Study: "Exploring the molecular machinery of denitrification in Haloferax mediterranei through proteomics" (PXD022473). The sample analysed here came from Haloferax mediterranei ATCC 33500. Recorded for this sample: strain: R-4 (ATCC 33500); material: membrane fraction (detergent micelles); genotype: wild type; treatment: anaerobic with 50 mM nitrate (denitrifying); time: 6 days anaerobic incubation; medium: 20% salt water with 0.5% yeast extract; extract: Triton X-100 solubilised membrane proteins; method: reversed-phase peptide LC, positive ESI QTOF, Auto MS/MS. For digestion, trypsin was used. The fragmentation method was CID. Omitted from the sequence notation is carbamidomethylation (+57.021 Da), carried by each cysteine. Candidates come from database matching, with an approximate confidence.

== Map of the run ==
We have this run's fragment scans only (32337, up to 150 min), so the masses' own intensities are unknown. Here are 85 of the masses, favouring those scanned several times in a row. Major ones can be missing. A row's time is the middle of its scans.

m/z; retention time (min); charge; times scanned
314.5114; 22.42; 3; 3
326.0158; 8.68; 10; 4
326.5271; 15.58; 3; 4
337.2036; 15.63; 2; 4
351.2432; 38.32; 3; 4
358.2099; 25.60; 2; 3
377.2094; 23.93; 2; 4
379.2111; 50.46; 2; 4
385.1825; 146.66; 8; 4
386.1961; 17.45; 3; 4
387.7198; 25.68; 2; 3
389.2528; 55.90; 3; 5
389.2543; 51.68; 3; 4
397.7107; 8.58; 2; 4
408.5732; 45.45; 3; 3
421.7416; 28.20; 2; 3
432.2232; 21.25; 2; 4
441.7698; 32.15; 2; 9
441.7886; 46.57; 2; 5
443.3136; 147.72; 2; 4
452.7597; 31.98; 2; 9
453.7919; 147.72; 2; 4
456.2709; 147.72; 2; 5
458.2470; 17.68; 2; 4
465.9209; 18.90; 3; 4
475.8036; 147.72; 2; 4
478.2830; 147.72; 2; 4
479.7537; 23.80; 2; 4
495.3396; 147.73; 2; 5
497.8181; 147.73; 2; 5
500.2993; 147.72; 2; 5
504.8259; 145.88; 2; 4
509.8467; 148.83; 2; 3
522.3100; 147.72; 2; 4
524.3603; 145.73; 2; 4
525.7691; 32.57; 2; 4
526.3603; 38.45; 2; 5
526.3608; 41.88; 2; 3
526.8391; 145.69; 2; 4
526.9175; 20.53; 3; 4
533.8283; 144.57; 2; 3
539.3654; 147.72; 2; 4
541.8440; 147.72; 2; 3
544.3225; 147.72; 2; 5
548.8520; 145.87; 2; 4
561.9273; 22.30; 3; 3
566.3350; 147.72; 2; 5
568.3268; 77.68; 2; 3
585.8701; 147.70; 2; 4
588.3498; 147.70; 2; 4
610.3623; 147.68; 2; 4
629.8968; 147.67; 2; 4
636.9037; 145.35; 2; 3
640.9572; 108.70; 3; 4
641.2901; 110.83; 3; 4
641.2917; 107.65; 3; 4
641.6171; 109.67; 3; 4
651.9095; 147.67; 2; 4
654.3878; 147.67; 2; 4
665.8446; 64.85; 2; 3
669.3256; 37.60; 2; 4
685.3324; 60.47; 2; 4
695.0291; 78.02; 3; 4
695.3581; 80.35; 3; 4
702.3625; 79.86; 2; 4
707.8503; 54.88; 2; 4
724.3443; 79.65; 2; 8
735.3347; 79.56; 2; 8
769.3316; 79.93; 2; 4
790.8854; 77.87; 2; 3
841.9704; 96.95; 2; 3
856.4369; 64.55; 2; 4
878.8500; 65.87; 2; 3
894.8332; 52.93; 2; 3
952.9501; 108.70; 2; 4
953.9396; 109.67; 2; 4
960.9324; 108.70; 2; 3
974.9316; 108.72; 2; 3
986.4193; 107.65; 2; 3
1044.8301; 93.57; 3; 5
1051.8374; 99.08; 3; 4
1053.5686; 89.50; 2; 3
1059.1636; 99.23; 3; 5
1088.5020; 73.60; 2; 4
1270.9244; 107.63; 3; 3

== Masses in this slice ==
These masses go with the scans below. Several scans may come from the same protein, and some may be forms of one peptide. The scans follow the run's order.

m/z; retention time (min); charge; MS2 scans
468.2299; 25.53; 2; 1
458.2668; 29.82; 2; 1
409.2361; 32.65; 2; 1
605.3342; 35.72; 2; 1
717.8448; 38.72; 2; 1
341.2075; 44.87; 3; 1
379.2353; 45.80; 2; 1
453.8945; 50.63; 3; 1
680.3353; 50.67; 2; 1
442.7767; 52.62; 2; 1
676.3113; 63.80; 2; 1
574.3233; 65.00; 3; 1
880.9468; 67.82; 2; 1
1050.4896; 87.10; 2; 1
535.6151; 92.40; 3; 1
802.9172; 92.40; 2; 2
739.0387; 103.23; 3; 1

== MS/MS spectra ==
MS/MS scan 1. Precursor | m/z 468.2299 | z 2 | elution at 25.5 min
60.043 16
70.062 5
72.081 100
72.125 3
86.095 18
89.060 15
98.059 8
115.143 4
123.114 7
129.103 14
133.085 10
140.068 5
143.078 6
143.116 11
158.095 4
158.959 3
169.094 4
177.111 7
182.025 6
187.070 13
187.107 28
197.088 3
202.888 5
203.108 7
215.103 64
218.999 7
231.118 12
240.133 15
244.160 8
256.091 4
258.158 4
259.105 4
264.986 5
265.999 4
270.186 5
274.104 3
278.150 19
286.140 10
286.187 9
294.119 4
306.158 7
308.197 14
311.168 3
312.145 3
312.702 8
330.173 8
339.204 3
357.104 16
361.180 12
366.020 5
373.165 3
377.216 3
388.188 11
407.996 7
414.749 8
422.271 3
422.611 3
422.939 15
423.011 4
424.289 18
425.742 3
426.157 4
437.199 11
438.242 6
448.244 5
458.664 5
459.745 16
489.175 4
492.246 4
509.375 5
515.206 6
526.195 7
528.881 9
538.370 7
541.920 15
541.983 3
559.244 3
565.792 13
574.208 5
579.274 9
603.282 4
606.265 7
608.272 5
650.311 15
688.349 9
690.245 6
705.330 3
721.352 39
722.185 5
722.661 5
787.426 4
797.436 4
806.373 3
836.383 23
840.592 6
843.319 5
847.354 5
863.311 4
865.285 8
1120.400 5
Ions assigned: y2 +MK at 278.150 | y3 +V at 377.216 | y4 +D at 492.246 | y5 +S at 579.274 | y6 +A at 650.311 | y7 +A at 721.352 | y7++ at 361.180 | y8 +D at 836.383 | b2 +VD at 215.103 | b3 +A at 286.140 | b6 +ASD at 559.244 | y1-H2O at 129.103 | b2-H2O at 197.088 | a2 at 187.107 | int. ASD-H2O at 256.091 | int. ASD at 274.104 | immonium V at 72.081
Ranked matches:
1. VDAASDVMK [99%]

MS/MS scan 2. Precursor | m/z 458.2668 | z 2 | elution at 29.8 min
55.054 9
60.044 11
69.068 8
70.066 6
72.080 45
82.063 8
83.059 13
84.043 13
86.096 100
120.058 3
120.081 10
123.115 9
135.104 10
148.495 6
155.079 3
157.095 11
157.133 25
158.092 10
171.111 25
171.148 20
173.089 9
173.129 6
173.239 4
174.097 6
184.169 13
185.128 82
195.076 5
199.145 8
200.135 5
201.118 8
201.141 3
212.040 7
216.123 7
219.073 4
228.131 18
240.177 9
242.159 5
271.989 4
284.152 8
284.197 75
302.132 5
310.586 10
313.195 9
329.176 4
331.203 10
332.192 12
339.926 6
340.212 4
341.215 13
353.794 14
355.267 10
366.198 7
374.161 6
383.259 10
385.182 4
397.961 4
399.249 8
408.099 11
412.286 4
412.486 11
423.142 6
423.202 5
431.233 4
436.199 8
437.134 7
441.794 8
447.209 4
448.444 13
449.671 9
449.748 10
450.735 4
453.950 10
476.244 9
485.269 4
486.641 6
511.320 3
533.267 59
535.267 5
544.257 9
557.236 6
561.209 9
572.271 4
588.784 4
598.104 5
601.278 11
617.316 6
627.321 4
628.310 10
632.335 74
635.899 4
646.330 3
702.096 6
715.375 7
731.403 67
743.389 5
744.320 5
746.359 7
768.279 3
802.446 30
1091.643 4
Ions assigned: y4 at 476.244 | y5 +G at 533.267 | y6 +V at 632.335 | y7 +V at 731.403 | y8 +A at 802.446 | b2 +IA at 185.128 | b3 +V at 284.197 | b4 +V at 383.259 | b6 +GA at 511.320 | y1-NH3 at 158.092 | a2 at 157.133 | a4 at 355.267 | precursor-NH3++ at 449.748 | int. AV at 171.111 | int. VV-CO at 171.148 | int. VV at 199.145 | int. ATE at 302.132 | immonium V at 72.080 | immonium E-H2O at 84.043 | immonium L/I at 86.096
Ranked matches:
1. IAVVGATER [99%]

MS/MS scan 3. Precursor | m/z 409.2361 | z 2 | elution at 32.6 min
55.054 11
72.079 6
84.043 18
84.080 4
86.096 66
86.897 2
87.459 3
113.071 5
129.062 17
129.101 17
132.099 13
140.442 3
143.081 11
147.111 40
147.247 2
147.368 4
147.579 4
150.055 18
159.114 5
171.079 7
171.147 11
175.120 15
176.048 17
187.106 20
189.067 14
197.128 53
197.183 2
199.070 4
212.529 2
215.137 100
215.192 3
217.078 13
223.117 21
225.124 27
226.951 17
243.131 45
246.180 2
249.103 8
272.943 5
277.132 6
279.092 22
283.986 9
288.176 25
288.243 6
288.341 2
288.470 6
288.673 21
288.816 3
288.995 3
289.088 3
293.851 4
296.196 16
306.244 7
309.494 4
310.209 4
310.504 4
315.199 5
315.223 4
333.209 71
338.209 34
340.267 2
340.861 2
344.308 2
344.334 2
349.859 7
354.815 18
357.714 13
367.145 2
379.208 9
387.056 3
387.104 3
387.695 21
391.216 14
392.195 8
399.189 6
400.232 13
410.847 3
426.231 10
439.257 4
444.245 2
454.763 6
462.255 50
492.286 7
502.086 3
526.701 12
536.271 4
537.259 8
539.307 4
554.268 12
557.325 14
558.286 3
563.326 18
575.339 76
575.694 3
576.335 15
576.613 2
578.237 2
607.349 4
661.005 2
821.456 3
Ions assigned: y1 +K at 147.111 | y2 +V at 246.180 | y3 +S at 333.209 | y4 +E at 462.255 | y5 +L at 575.339 | y5++ at 288.176 | b2 +EI at 243.131 | y1-H2O at 129.101 | y3-H2O at 315.199 | y4-H2O at 444.245 | y4-NH3++ at 223.117 | y5-H2O at 557.325 | b2-H2O at 225.124 | b3-H2O at 338.209 | b5-H2O at 554.268 | a2 at 215.137 | precursor-H2O++ at 400.232 | int. SV-CO at 159.114 | int. SV at 187.106 | int. ES-H2O at 199.070 | int. ES at 217.078 | immonium V at 72.079 | immonium E-H2O at 84.043 | immonium K-NH3 at 84.080 | immonium L/I at 86.096
Ranked matches:
1. EILESVK [95%]

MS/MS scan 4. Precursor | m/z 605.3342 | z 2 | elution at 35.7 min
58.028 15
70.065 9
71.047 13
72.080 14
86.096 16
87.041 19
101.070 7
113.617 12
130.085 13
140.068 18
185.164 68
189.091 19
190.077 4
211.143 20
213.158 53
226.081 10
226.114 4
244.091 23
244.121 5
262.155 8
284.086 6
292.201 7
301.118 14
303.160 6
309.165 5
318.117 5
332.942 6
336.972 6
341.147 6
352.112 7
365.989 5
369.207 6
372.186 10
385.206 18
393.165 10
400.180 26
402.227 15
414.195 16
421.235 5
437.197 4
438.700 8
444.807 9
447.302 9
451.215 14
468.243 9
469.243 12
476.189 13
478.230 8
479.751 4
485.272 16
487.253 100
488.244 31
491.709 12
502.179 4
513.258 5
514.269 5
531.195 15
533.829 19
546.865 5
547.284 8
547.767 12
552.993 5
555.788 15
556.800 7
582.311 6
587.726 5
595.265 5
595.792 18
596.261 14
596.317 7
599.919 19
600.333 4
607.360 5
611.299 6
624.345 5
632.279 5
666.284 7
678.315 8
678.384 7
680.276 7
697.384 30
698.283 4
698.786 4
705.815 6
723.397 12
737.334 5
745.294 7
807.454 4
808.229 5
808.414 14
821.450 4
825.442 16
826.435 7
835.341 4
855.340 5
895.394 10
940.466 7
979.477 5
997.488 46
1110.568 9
Ions assigned: y4 at 487.253 | y5 +L at 600.333 | y6 +P at 697.384 | y7 +Q at 825.442 | y8 +D at 940.466 | y9 +G at 997.488 | y10 +L at 1110.568 | y10++ at 555.788 | b2 +VL at 213.158 | b4 +GD at 385.206 | b5 +Q at 513.258 | b7 +PL at 723.397 | y1-NH3 at 130.085 | y3-H2O at 372.186 | y7-NH3 at 808.414 | y9-H2O at 979.477 | a2 at 185.164 | precursor-H2O++ at 596.317 | int. PL at 211.143 | int. DQ at 244.091 | int. LGDQ at 414.195 | immonium P at 70.065 | immonium V at 72.080 | immonium L/I at 86.096 | immonium Q at 101.070
Ranked matches:
1. VLGDQPLPENK [90%]

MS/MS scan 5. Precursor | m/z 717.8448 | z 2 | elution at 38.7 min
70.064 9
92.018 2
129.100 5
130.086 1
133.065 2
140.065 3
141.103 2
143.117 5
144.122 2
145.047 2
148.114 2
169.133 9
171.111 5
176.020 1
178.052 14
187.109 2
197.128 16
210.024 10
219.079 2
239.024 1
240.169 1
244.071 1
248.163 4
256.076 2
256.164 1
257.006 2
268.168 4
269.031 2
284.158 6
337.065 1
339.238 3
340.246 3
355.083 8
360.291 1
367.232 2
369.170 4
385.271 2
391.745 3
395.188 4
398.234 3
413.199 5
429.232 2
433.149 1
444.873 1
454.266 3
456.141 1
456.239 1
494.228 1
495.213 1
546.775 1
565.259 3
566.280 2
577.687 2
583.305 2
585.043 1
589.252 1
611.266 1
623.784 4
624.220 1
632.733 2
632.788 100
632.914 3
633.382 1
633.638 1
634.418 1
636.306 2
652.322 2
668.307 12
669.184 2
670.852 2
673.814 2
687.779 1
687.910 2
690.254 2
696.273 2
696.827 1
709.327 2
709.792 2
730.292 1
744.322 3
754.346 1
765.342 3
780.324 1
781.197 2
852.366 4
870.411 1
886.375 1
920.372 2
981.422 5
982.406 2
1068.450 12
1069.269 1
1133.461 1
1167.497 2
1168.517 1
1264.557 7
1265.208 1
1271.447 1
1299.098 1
Ions assigned: y2 +TK at 248.163 | y4 +DM at 494.228 | y5 +A at 565.259 | y6 +A at 636.306 | y7 +E at 765.342 | y8 +S at 852.366 | y9 +E at 981.422 | y10 +S at 1068.450 | y11 +V at 1167.497 | y12 +P at 1264.557 | y12++ at 632.788 | y13++ +A at 668.307 | b2 +VA at 171.111 | b3 +P at 268.168 | b4 +V at 367.232 | b5 +S at 454.266 | b6 +E at 583.305 | b9 +SEA at 870.411 | y1-NH3 at 130.086 | y12-H2O++ at 623.784 | b7-H2O at 652.322 | a2 at 143.117 | a3 at 240.169 | a4 at 339.238 | precursor-NH3++ at 709.327 | int. PV-CO at 169.133 | int. VS at 187.109 | int. PV at 197.128 | int. PVS at 284.158 | int. PVSE at 413.199 | immonium P at 70.064
Ranked matches:
1. VAPVSESEAADMTK [99%]

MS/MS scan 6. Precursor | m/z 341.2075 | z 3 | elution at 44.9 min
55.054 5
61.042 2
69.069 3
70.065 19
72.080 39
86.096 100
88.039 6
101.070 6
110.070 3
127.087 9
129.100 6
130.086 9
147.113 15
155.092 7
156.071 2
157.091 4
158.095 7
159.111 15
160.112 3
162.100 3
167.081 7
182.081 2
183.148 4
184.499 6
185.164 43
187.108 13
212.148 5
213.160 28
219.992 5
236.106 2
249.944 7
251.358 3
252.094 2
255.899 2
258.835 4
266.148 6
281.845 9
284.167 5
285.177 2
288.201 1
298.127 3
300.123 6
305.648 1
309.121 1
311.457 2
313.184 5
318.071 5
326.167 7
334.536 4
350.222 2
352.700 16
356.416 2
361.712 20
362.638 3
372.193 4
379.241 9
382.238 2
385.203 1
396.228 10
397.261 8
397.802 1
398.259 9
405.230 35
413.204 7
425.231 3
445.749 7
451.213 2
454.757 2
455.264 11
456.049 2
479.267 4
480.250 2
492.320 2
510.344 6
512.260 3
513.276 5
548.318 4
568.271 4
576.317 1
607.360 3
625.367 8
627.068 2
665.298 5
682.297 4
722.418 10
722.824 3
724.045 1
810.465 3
Ions assigned: y1 +K at 147.113 | y2 +H at 284.167 | y3 +L at 397.261 | y4 +I at 510.344 | y5++ +D at 313.184 | y6 +P at 722.418 | y6++ at 361.712 | y7++ +S at 405.230 | y8++ +V at 454.757 | b2 +IV at 213.160 | b6 at 625.367 | y1-H2O at 129.100 | y1-NH3 at 130.086 | y5-H2O at 607.360 | y7-H2O++ at 396.228 | b4-H2O at 379.241 | a2 at 185.164 | int. VS-CO at 159.111 | int. VS at 187.108 | int. SPDI at 413.204 | int. PDILH at 576.317 | immonium P at 70.065 | immonium V at 72.080 | immonium L/I at 86.096 | immonium D at 88.039 | immonium H at 110.070
Ranked matches:
1. IVSPDILHK [99%]

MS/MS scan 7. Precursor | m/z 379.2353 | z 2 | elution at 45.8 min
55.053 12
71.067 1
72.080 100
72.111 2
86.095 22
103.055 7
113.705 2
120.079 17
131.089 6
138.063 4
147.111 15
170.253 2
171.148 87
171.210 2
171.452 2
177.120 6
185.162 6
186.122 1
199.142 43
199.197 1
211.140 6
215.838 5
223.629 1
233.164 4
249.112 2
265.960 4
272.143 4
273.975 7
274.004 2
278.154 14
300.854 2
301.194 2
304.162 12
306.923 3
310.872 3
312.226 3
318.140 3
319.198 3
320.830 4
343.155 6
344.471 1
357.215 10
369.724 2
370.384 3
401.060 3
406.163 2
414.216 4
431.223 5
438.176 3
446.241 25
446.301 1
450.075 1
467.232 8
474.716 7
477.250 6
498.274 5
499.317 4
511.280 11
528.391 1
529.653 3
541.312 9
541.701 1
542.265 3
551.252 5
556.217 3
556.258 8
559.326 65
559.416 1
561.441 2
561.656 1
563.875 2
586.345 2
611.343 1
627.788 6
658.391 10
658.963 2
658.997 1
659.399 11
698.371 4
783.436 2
Ions assigned: y1 +K at 147.111 | y2 +M at 278.154 | y4 +PA at 446.241 | y4++ at 223.629 | y5 +L at 559.326 | y6 +V at 658.391 | b2 +VV at 199.142 | b3 +L at 312.226 | b6 +PAM at 611.343 | a2 at 171.148 | immonium V at 72.080 | immonium L/I at 86.095
Ranked matches:
1. VVLPAMK [95%]

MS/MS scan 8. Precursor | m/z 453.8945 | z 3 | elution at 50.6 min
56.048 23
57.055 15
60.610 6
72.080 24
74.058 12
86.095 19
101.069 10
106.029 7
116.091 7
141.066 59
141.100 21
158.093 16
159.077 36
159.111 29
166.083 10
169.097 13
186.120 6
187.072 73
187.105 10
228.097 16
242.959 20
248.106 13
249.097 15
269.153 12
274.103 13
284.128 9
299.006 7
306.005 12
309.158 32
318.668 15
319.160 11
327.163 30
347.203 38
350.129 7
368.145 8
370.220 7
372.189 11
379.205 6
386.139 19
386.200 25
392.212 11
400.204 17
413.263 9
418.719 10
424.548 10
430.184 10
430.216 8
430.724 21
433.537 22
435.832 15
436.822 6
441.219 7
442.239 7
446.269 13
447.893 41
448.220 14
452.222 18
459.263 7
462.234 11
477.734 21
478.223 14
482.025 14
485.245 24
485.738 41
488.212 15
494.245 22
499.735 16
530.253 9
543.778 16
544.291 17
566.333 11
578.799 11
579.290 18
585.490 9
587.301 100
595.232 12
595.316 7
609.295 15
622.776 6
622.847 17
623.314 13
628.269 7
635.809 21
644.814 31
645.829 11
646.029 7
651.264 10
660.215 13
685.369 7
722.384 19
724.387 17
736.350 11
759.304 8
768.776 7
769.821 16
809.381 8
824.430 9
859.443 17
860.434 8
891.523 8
Ions assigned: y3 +TAR at 347.203 | y4 +D at 462.234 | y5 +F at 609.295 | y6 +L at 722.384 | y7 +H at 859.443 | y8++ +Q at 494.245 | y9++ +V at 543.778 | y10++ +S at 587.301 | y11++ +D at 644.814 | y11+++ at 430.216 | b2 +AD at 187.072 | b3 +S at 274.103 | y1-NH3 at 158.093 | y8-H2O++ at 485.245 | y8-NH3++ at 485.738 | y10-NH3++ at 578.799 | y11-H2O++ at 635.809 | b8-NH3++ at 441.219 | a2 at 159.077 | precursor-H2O+++ at 447.893 | precursor-NH3+++ at 448.220 | int. QHL at 379.205 | int. SVQH at 452.222 | immonium V at 72.080 | immonium L/I at 86.095
Ranked matches:
1. ADSVQHLFDTAR [99%]

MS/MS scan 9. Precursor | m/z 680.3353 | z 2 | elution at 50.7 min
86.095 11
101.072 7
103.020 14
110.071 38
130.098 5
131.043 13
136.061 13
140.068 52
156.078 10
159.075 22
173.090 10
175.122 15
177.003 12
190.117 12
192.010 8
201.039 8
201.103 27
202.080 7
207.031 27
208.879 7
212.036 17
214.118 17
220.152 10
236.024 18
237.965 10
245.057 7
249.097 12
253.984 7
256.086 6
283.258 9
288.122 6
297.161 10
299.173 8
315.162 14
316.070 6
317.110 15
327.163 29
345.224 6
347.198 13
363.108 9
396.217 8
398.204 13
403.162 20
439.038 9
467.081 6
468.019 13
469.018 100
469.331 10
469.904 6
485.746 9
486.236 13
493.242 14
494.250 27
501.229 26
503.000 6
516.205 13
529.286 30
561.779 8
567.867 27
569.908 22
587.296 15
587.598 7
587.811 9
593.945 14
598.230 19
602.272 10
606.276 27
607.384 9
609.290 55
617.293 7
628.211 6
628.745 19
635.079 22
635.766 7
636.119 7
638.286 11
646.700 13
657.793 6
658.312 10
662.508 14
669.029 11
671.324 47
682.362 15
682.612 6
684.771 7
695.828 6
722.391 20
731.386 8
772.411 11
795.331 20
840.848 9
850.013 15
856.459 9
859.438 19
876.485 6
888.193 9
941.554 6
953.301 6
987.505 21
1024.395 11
The same neutral mass as scan 8, in a different charge state and at about the same time. Shared peaks include scan 8's y3, y5, y6, y7, y8++ and y10++.
Ions assigned: y1 +R at 175.122 | y3 +TA at 347.198 | y5 +FD at 609.290 | y6 +L at 722.391 | y7 +H at 859.438 | y8 +Q at 987.505 | y8++ at 494.250 | y10++ +SV at 587.296 | b5 at 501.229 | b6 +H at 638.286 | y8-NH3++ at 485.746 | a2 at 159.075 | precursor-H2O++ at 671.324 | int. SVQ at 315.162 | immonium L/I at 86.095 | immonium H at 110.071
Ranked matches:
1. ADSVQHLFDTAR [99%]

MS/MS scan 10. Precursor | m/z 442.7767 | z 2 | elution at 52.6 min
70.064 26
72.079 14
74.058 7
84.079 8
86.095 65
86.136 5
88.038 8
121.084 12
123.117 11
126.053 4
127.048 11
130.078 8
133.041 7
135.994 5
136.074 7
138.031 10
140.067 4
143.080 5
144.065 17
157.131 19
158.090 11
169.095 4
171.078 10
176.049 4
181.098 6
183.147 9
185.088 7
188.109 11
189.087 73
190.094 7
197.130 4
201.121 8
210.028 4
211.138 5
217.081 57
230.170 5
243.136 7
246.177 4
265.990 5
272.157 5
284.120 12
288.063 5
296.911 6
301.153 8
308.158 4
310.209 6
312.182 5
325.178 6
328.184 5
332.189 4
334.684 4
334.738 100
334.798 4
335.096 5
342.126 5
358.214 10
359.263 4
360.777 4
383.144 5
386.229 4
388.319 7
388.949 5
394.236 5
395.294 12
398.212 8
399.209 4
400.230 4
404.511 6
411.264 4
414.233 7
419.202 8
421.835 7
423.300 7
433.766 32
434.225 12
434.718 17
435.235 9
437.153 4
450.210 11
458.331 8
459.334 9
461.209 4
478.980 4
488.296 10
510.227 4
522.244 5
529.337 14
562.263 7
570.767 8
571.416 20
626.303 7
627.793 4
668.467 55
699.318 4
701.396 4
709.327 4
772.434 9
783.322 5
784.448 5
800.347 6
Ions assigned: y2 +VK at 246.177 | y3 +L at 359.263 | y4 +V at 458.331 | y5 +I at 571.416 | y6 +P at 668.467 | y6++ at 334.738 | b2 +DT at 217.081 | a1 at 88.038 | a2 at 189.087 | precursor-H2O++ at 433.766 | int. PIV at 310.209 | immonium P at 70.064 | immonium V at 72.079 | immonium K-NH3 at 84.079 | immonium L/I at 86.095
Ranked matches:
1. DTPIVLVK [95%]

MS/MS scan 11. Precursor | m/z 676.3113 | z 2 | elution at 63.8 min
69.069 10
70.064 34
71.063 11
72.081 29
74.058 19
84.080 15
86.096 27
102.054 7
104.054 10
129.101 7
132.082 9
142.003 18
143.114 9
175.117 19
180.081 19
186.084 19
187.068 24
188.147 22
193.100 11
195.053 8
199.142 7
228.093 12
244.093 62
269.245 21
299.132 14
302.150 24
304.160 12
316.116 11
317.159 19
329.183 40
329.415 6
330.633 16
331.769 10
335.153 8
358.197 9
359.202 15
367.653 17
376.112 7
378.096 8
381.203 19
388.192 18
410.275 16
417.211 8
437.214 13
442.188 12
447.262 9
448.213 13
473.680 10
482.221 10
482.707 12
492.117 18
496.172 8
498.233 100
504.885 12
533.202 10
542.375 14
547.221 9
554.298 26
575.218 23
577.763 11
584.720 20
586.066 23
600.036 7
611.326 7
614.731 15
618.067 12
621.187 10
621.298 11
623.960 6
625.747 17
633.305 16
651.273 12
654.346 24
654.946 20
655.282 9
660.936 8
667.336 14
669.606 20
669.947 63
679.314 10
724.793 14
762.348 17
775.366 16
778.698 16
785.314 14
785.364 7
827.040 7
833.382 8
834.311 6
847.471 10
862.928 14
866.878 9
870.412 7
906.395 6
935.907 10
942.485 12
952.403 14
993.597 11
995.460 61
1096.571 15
Ions assigned: y1 +R at 175.117 | y3 +PS at 359.202 | y5 +FD at 621.298 | y8 +PNY at 995.460 | y8++ at 498.233 | b2 +DA at 187.068 | b3 +G at 244.093 | immonium P at 70.064 | immonium L/I at 86.096
Ranked matches:
1. DAGIPNYFDPSR [55%]

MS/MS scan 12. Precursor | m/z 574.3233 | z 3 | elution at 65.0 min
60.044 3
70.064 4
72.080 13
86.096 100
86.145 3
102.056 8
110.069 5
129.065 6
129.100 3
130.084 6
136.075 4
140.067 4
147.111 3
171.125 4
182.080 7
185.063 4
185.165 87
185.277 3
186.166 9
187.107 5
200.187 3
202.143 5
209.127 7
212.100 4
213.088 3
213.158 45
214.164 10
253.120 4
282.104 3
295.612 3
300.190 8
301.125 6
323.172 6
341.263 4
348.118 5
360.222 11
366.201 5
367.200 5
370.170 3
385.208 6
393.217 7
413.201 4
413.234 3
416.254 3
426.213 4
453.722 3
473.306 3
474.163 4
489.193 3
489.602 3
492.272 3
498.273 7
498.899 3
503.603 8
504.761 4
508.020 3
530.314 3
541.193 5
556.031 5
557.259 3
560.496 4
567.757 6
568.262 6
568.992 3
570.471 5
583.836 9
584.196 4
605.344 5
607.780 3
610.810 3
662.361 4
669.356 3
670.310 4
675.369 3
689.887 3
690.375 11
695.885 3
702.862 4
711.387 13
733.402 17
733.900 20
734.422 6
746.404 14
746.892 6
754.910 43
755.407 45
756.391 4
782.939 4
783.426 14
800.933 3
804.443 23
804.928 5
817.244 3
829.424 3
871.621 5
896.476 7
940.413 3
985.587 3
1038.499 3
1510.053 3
Relative to scan 6, the neutral mass is about 699.35 Da heavier. Shared peaks include that scan's b2 and y1. Moved by the same mass, divided by the ion's charge: scan 6's y6++ to 711.387 (y13++ here), y7++ to 754.910 (y14++ here), y8++ to 804.443 (y15++ here).
Ions assigned: y1 +K at 147.111 | y4 +GGV at 360.222 | y5 +I at 473.306 | y7 +SD at 675.369 | y9++ +HK(+43.01) at 492.272 | y11++ +IL at 605.344 | y13++ +PD at 711.387 | y14++ +S at 754.910 | y14+++ at 503.603 | y15++ +V at 804.443 | b2 +IV at 213.158 | b3 +S at 300.190 | y1-NH3 at 130.084 | y8-NH3 at 829.424 | y13-NH3++ at 702.862 | y14-NH3++ at 746.404 | a2 at 185.165 | int. VS at 187.107 | int. PD at 213.088 | int. SPDI at 413.201 | immonium S at 60.044 | immonium P at 70.064 | immonium V at 72.080 | immonium L/I at 86.096 | immonium H at 110.069 | a2 isotope at 186.166 | b2 isotope at 214.164 | y14++ isotope at 755.407
Ranked matches:
1. IVSPDILHK(+43.01)SDIGGVK [85%]

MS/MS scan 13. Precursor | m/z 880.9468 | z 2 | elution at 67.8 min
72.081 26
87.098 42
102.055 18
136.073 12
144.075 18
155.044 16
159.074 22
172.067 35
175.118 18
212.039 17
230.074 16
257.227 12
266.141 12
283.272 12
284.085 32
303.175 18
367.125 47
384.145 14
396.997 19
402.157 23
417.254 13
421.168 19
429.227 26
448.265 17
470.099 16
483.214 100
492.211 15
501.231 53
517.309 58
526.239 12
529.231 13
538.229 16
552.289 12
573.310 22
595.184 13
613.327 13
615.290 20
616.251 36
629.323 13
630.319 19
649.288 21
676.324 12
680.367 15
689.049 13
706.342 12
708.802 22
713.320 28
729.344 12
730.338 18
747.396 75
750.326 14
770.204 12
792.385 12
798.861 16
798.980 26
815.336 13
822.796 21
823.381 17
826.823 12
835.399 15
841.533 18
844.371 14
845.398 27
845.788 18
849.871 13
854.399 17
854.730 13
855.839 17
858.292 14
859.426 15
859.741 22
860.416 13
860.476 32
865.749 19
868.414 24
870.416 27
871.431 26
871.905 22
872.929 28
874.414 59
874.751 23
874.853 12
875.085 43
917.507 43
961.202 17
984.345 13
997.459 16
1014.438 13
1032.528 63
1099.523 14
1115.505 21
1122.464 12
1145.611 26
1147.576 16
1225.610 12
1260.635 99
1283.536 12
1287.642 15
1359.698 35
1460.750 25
Ions assigned: y1 +R at 175.118 | y2 +Q at 303.175 | y4 +TI at 517.309 | y6 +TE at 747.396 | y7 +I at 860.476 | y8 +G at 917.507 | y9 +D at 1032.528 | y10 +I at 1145.611 | y10++ at 573.310 | y11 +D at 1260.635 | y12 +V at 1359.698 | y12++ at 680.367 | y13 +T at 1460.750 | b4 at 402.157 | b5 +V at 501.231 | b6 +D at 616.251 | b7 +I at 729.344 | b8 +D at 844.371 | b11 +GIT at 1115.505 | y5-NH3 at 629.323 | b2-NH3 at 155.044 | b3-NH3 at 284.085 | b4-H2O at 384.145 | b5-H2O at 483.214 | b10-NH3 at 997.459 | a2 at 144.075 | immonium V at 72.081 | immonium E at 102.055
Ranked matches:
1. GNETVDIDGITETIQR [90%]

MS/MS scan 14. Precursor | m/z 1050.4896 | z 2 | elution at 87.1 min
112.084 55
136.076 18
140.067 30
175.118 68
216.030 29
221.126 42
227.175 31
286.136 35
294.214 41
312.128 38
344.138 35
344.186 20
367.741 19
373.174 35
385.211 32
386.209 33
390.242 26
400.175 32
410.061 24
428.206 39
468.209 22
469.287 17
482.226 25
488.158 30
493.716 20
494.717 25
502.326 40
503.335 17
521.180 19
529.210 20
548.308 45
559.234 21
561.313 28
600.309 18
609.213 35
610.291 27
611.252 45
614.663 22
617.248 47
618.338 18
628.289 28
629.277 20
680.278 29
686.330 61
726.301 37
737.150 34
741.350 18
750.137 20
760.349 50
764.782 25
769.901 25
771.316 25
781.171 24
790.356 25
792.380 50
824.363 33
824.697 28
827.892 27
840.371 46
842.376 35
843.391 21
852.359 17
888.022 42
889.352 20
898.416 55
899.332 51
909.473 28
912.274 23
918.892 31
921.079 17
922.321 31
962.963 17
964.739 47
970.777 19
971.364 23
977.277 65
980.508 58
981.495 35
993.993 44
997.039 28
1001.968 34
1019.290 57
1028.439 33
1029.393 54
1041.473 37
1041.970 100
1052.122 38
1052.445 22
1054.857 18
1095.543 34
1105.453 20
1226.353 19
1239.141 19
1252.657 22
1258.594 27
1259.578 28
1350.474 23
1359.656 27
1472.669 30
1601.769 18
Ions assigned: y1 +R at 175.118 | y4 +LIT at 502.326 | y7 +YED at 909.473 | y8 +A at 980.508 | y9 +D at 1095.543 | y10 +Y at 1258.594 | y12 +DV at 1472.669 | b4 at 385.211 | b6 +NE at 628.289 | b8 +DV at 842.376 | y13-H2O++ at 792.380 | b5-NH3 at 482.226 | b6-H2O at 610.291 | b7-NH3 at 726.301 | b8-H2O at 824.363 | precursor-H2O++ at 1041.473 | precursor-NH3++ at 1041.970 | int. ENED at 488.158 | immonium Y at 136.076
Ranked matches:
1. VGVENEDVYDAYEDLITR [90%]

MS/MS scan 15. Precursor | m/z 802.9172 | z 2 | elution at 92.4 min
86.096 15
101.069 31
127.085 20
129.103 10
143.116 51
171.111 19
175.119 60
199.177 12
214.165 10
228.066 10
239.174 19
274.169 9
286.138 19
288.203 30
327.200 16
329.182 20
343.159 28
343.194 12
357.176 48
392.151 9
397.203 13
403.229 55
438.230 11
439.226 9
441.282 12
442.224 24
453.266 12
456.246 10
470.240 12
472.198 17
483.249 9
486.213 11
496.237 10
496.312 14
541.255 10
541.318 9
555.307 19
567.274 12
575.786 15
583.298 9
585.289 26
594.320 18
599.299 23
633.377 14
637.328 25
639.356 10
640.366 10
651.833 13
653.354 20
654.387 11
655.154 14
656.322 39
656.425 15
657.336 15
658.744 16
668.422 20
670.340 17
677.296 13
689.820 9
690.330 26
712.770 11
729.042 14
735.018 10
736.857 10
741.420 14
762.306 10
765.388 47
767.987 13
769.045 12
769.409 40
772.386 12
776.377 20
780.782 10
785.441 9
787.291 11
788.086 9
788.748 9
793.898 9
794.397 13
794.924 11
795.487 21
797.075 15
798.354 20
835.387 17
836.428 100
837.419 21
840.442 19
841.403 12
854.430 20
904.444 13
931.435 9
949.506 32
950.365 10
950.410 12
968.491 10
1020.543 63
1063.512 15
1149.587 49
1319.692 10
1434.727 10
Ions assigned: y1 +R at 175.119 | y2 +I at 288.203 | y3 +D at 403.229 | y5 +YA at 637.328 | y6 +Q at 765.388 | y7 +A at 836.428 | y8 +L at 949.506 | y9 +A at 1020.543 | y10 +E at 1149.587 | y12 +GL at 1319.692 | y13 +D at 1434.727 | b2 +AV at 171.111 | b3 +D at 286.138 | b4 +G at 343.159 | b5 +L at 456.246 | b6 +E at 585.289 | b7 +A at 656.322 | b8 +L at 769.409 | b9 +A at 840.442 | b10 +Q at 968.491 | y12-NH3++ at 651.833 | b5-H2O at 438.230 | b6-H2O at 567.274 | a2 at 143.116 | precursor-H2O++ at 793.898 | precursor-NH3++ at 794.397 | immonium L/I at 86.096 | immonium Q at 101.069
Ranked matches:
1. AVDGLEALAQYADIR [99%]

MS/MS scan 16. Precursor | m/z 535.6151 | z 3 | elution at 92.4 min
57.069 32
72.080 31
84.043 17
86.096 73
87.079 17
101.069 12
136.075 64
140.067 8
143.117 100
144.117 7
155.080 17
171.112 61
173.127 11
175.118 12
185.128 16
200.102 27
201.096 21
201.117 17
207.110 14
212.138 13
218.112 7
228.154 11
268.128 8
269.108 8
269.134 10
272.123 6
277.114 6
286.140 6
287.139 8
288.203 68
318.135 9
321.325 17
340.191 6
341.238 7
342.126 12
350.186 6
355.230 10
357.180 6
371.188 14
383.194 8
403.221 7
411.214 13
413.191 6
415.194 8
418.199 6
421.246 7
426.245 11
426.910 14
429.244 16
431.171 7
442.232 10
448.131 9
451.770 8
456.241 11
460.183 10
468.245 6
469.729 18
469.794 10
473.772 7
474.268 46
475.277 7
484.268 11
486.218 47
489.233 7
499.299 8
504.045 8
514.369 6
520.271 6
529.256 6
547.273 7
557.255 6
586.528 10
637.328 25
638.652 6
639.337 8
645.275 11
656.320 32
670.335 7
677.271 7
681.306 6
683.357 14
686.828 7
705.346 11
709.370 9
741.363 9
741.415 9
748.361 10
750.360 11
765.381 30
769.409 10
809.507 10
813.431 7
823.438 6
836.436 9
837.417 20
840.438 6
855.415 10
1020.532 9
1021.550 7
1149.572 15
The same neutral mass as scan 15, in a different charge state and at about the same time. The peaks in common include that scan's y1, y2, y3, y5, y6, y7, y9 and y10.
Ions assigned: y1 +R at 175.118 | y2 +I at 288.203 | y3 +D at 403.221 | y4 +A at 474.268 | y5 +Y at 637.328 | y6 +Q at 765.381 | y6++ at 383.194 | y7 +A at 836.436 | y9 +AL at 1020.532 | y10 +E at 1149.572 | b2 +AV at 171.112 | b3 +D at 286.140 | b5 +GL at 456.241 | b7 +EA at 656.320 | b8 +L at 769.409 | b9 +A at 840.438 | y6-NH3 at 748.361 | b3-H2O at 268.128 | a2 at 143.117 | int. AL at 185.128 | int. AQ at 200.102 | int. VDG at 272.123 | int. GLEA at 371.188 | immonium V at 72.080 | immonium E-H2O at 84.043 | immonium L/I at 86.096 | immonium Q at 101.069 | immonium Y at 136.075
Ranked matches:
1. AVDGLEALAQYADIR [99%]

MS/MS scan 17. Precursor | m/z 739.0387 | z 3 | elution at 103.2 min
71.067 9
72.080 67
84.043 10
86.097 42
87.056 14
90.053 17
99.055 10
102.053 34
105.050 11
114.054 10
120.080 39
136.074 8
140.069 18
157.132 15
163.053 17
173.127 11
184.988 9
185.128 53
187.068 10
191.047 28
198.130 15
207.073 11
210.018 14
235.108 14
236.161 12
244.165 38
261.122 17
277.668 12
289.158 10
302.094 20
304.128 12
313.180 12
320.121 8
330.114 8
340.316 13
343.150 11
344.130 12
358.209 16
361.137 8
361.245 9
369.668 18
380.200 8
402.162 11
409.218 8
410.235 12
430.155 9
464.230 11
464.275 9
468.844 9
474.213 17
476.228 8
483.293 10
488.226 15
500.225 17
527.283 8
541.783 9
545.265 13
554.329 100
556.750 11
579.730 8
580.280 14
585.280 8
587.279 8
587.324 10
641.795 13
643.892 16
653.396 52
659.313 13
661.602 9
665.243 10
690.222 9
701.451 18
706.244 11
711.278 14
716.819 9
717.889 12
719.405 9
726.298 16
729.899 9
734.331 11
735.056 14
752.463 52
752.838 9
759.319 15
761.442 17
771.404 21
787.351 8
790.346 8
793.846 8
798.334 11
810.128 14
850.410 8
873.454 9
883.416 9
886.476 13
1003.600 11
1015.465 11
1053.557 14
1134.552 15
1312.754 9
Ions assigned: y2 +PK at 244.165 | y3 +N at 358.209 | y5 +PV at 554.329 | y5++ at 277.668 | y6 +V at 653.396 | y7 +V at 752.463 | y10 +DGE at 1053.557 | y10++ at 527.283 | b2 +AI at 185.128 | b7 at 771.404 | b9 +ED at 1015.465 | b8-NH3 at 883.416 | a2 at 157.132 | int. FDG at 320.121 | immonium V at 72.080 | immonium E-H2O at 84.043 | immonium L/I at 86.097 | immonium N at 87.056 | immonium E at 102.053 | immonium F at 120.080
Ranked matches:
1. AIMDNLIEDFDGEVVPVNPK [90%]

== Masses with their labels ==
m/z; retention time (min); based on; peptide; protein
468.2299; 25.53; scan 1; VDAASDVMK; acetate--CoA ligase (ADP-forming) (I3R3A6)
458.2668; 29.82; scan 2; IAVVGATER; acetate--CoA ligase (ADP-forming) (I3R3A6)
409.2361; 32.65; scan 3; EILESVK; acetate--CoA ligase (ADP-forming) (I3R3A6)
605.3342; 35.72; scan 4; VLGDQPLPENK; acetate--CoA ligase (ADP-forming) (I3R3A6)
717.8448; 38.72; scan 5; VAPVSESEAADMTK; acetate--CoA ligase (ADP-forming) (I3R3A6)
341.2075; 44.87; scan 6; IVSPDILHK; acetate--CoA ligase (ADP-forming) (I3R3A6)
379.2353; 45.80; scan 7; VVLPAMK; acetate--CoA ligase (ADP-forming) (I3R3A6)
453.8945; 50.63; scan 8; ADSVQHLFDTAR; acetate--CoA ligase (ADP-forming) (I3R3A6)
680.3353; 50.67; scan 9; ADSVQHLFDTAR; acetate--CoA ligase (ADP-forming) (I3R3A6)
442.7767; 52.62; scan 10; DTPIVLVK; acetate--CoA ligase (ADP-forming) (I3R3A6)
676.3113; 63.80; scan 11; DAGIPNYFDPSR (uncertain); acetate--CoA ligase (ADP-forming) (I3R3A6), if the peptide is right
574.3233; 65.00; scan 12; IVSPDILHK(+43.01)SDIGGVK; acetate--CoA ligase (ADP-forming) (I3R3A6)
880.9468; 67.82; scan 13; GNETVDIDGITETIQR; acetate--CoA ligase (ADP-forming) (I3R3A6)
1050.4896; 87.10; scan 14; VGVENEDVYDAYEDLITR; acetate--CoA ligase (ADP-forming) (I3R3A6)
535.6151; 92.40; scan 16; AVDGLEALAQYADIR; acetate--CoA ligase (ADP-forming) (I3R3A6)
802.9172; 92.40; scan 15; AVDGLEALAQYADIR; acetate--CoA ligase (ADP-forming) (I3R3A6)
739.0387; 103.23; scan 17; AIMDNLIEDFDGEVVPVNPK; acetate--CoA ligase (ADP-forming) (I3R3A6)

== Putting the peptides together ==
- Scans 1, 2, 3, 4, 5, 6, 7, 8, 9, 10, 12, 13, 14, 15, 16 and 17: 14 peptides of acetate--CoA ligase (ADP-forming) (HFX_0998, I3R3A6). These scans cover residues 13-21, 28-47, 76-82, 230-237, 274-296, 414-422, 435-449, 468-474, 523-556, 616-629 and 642-657 of its 697 residues. Scan 11 may belong here too.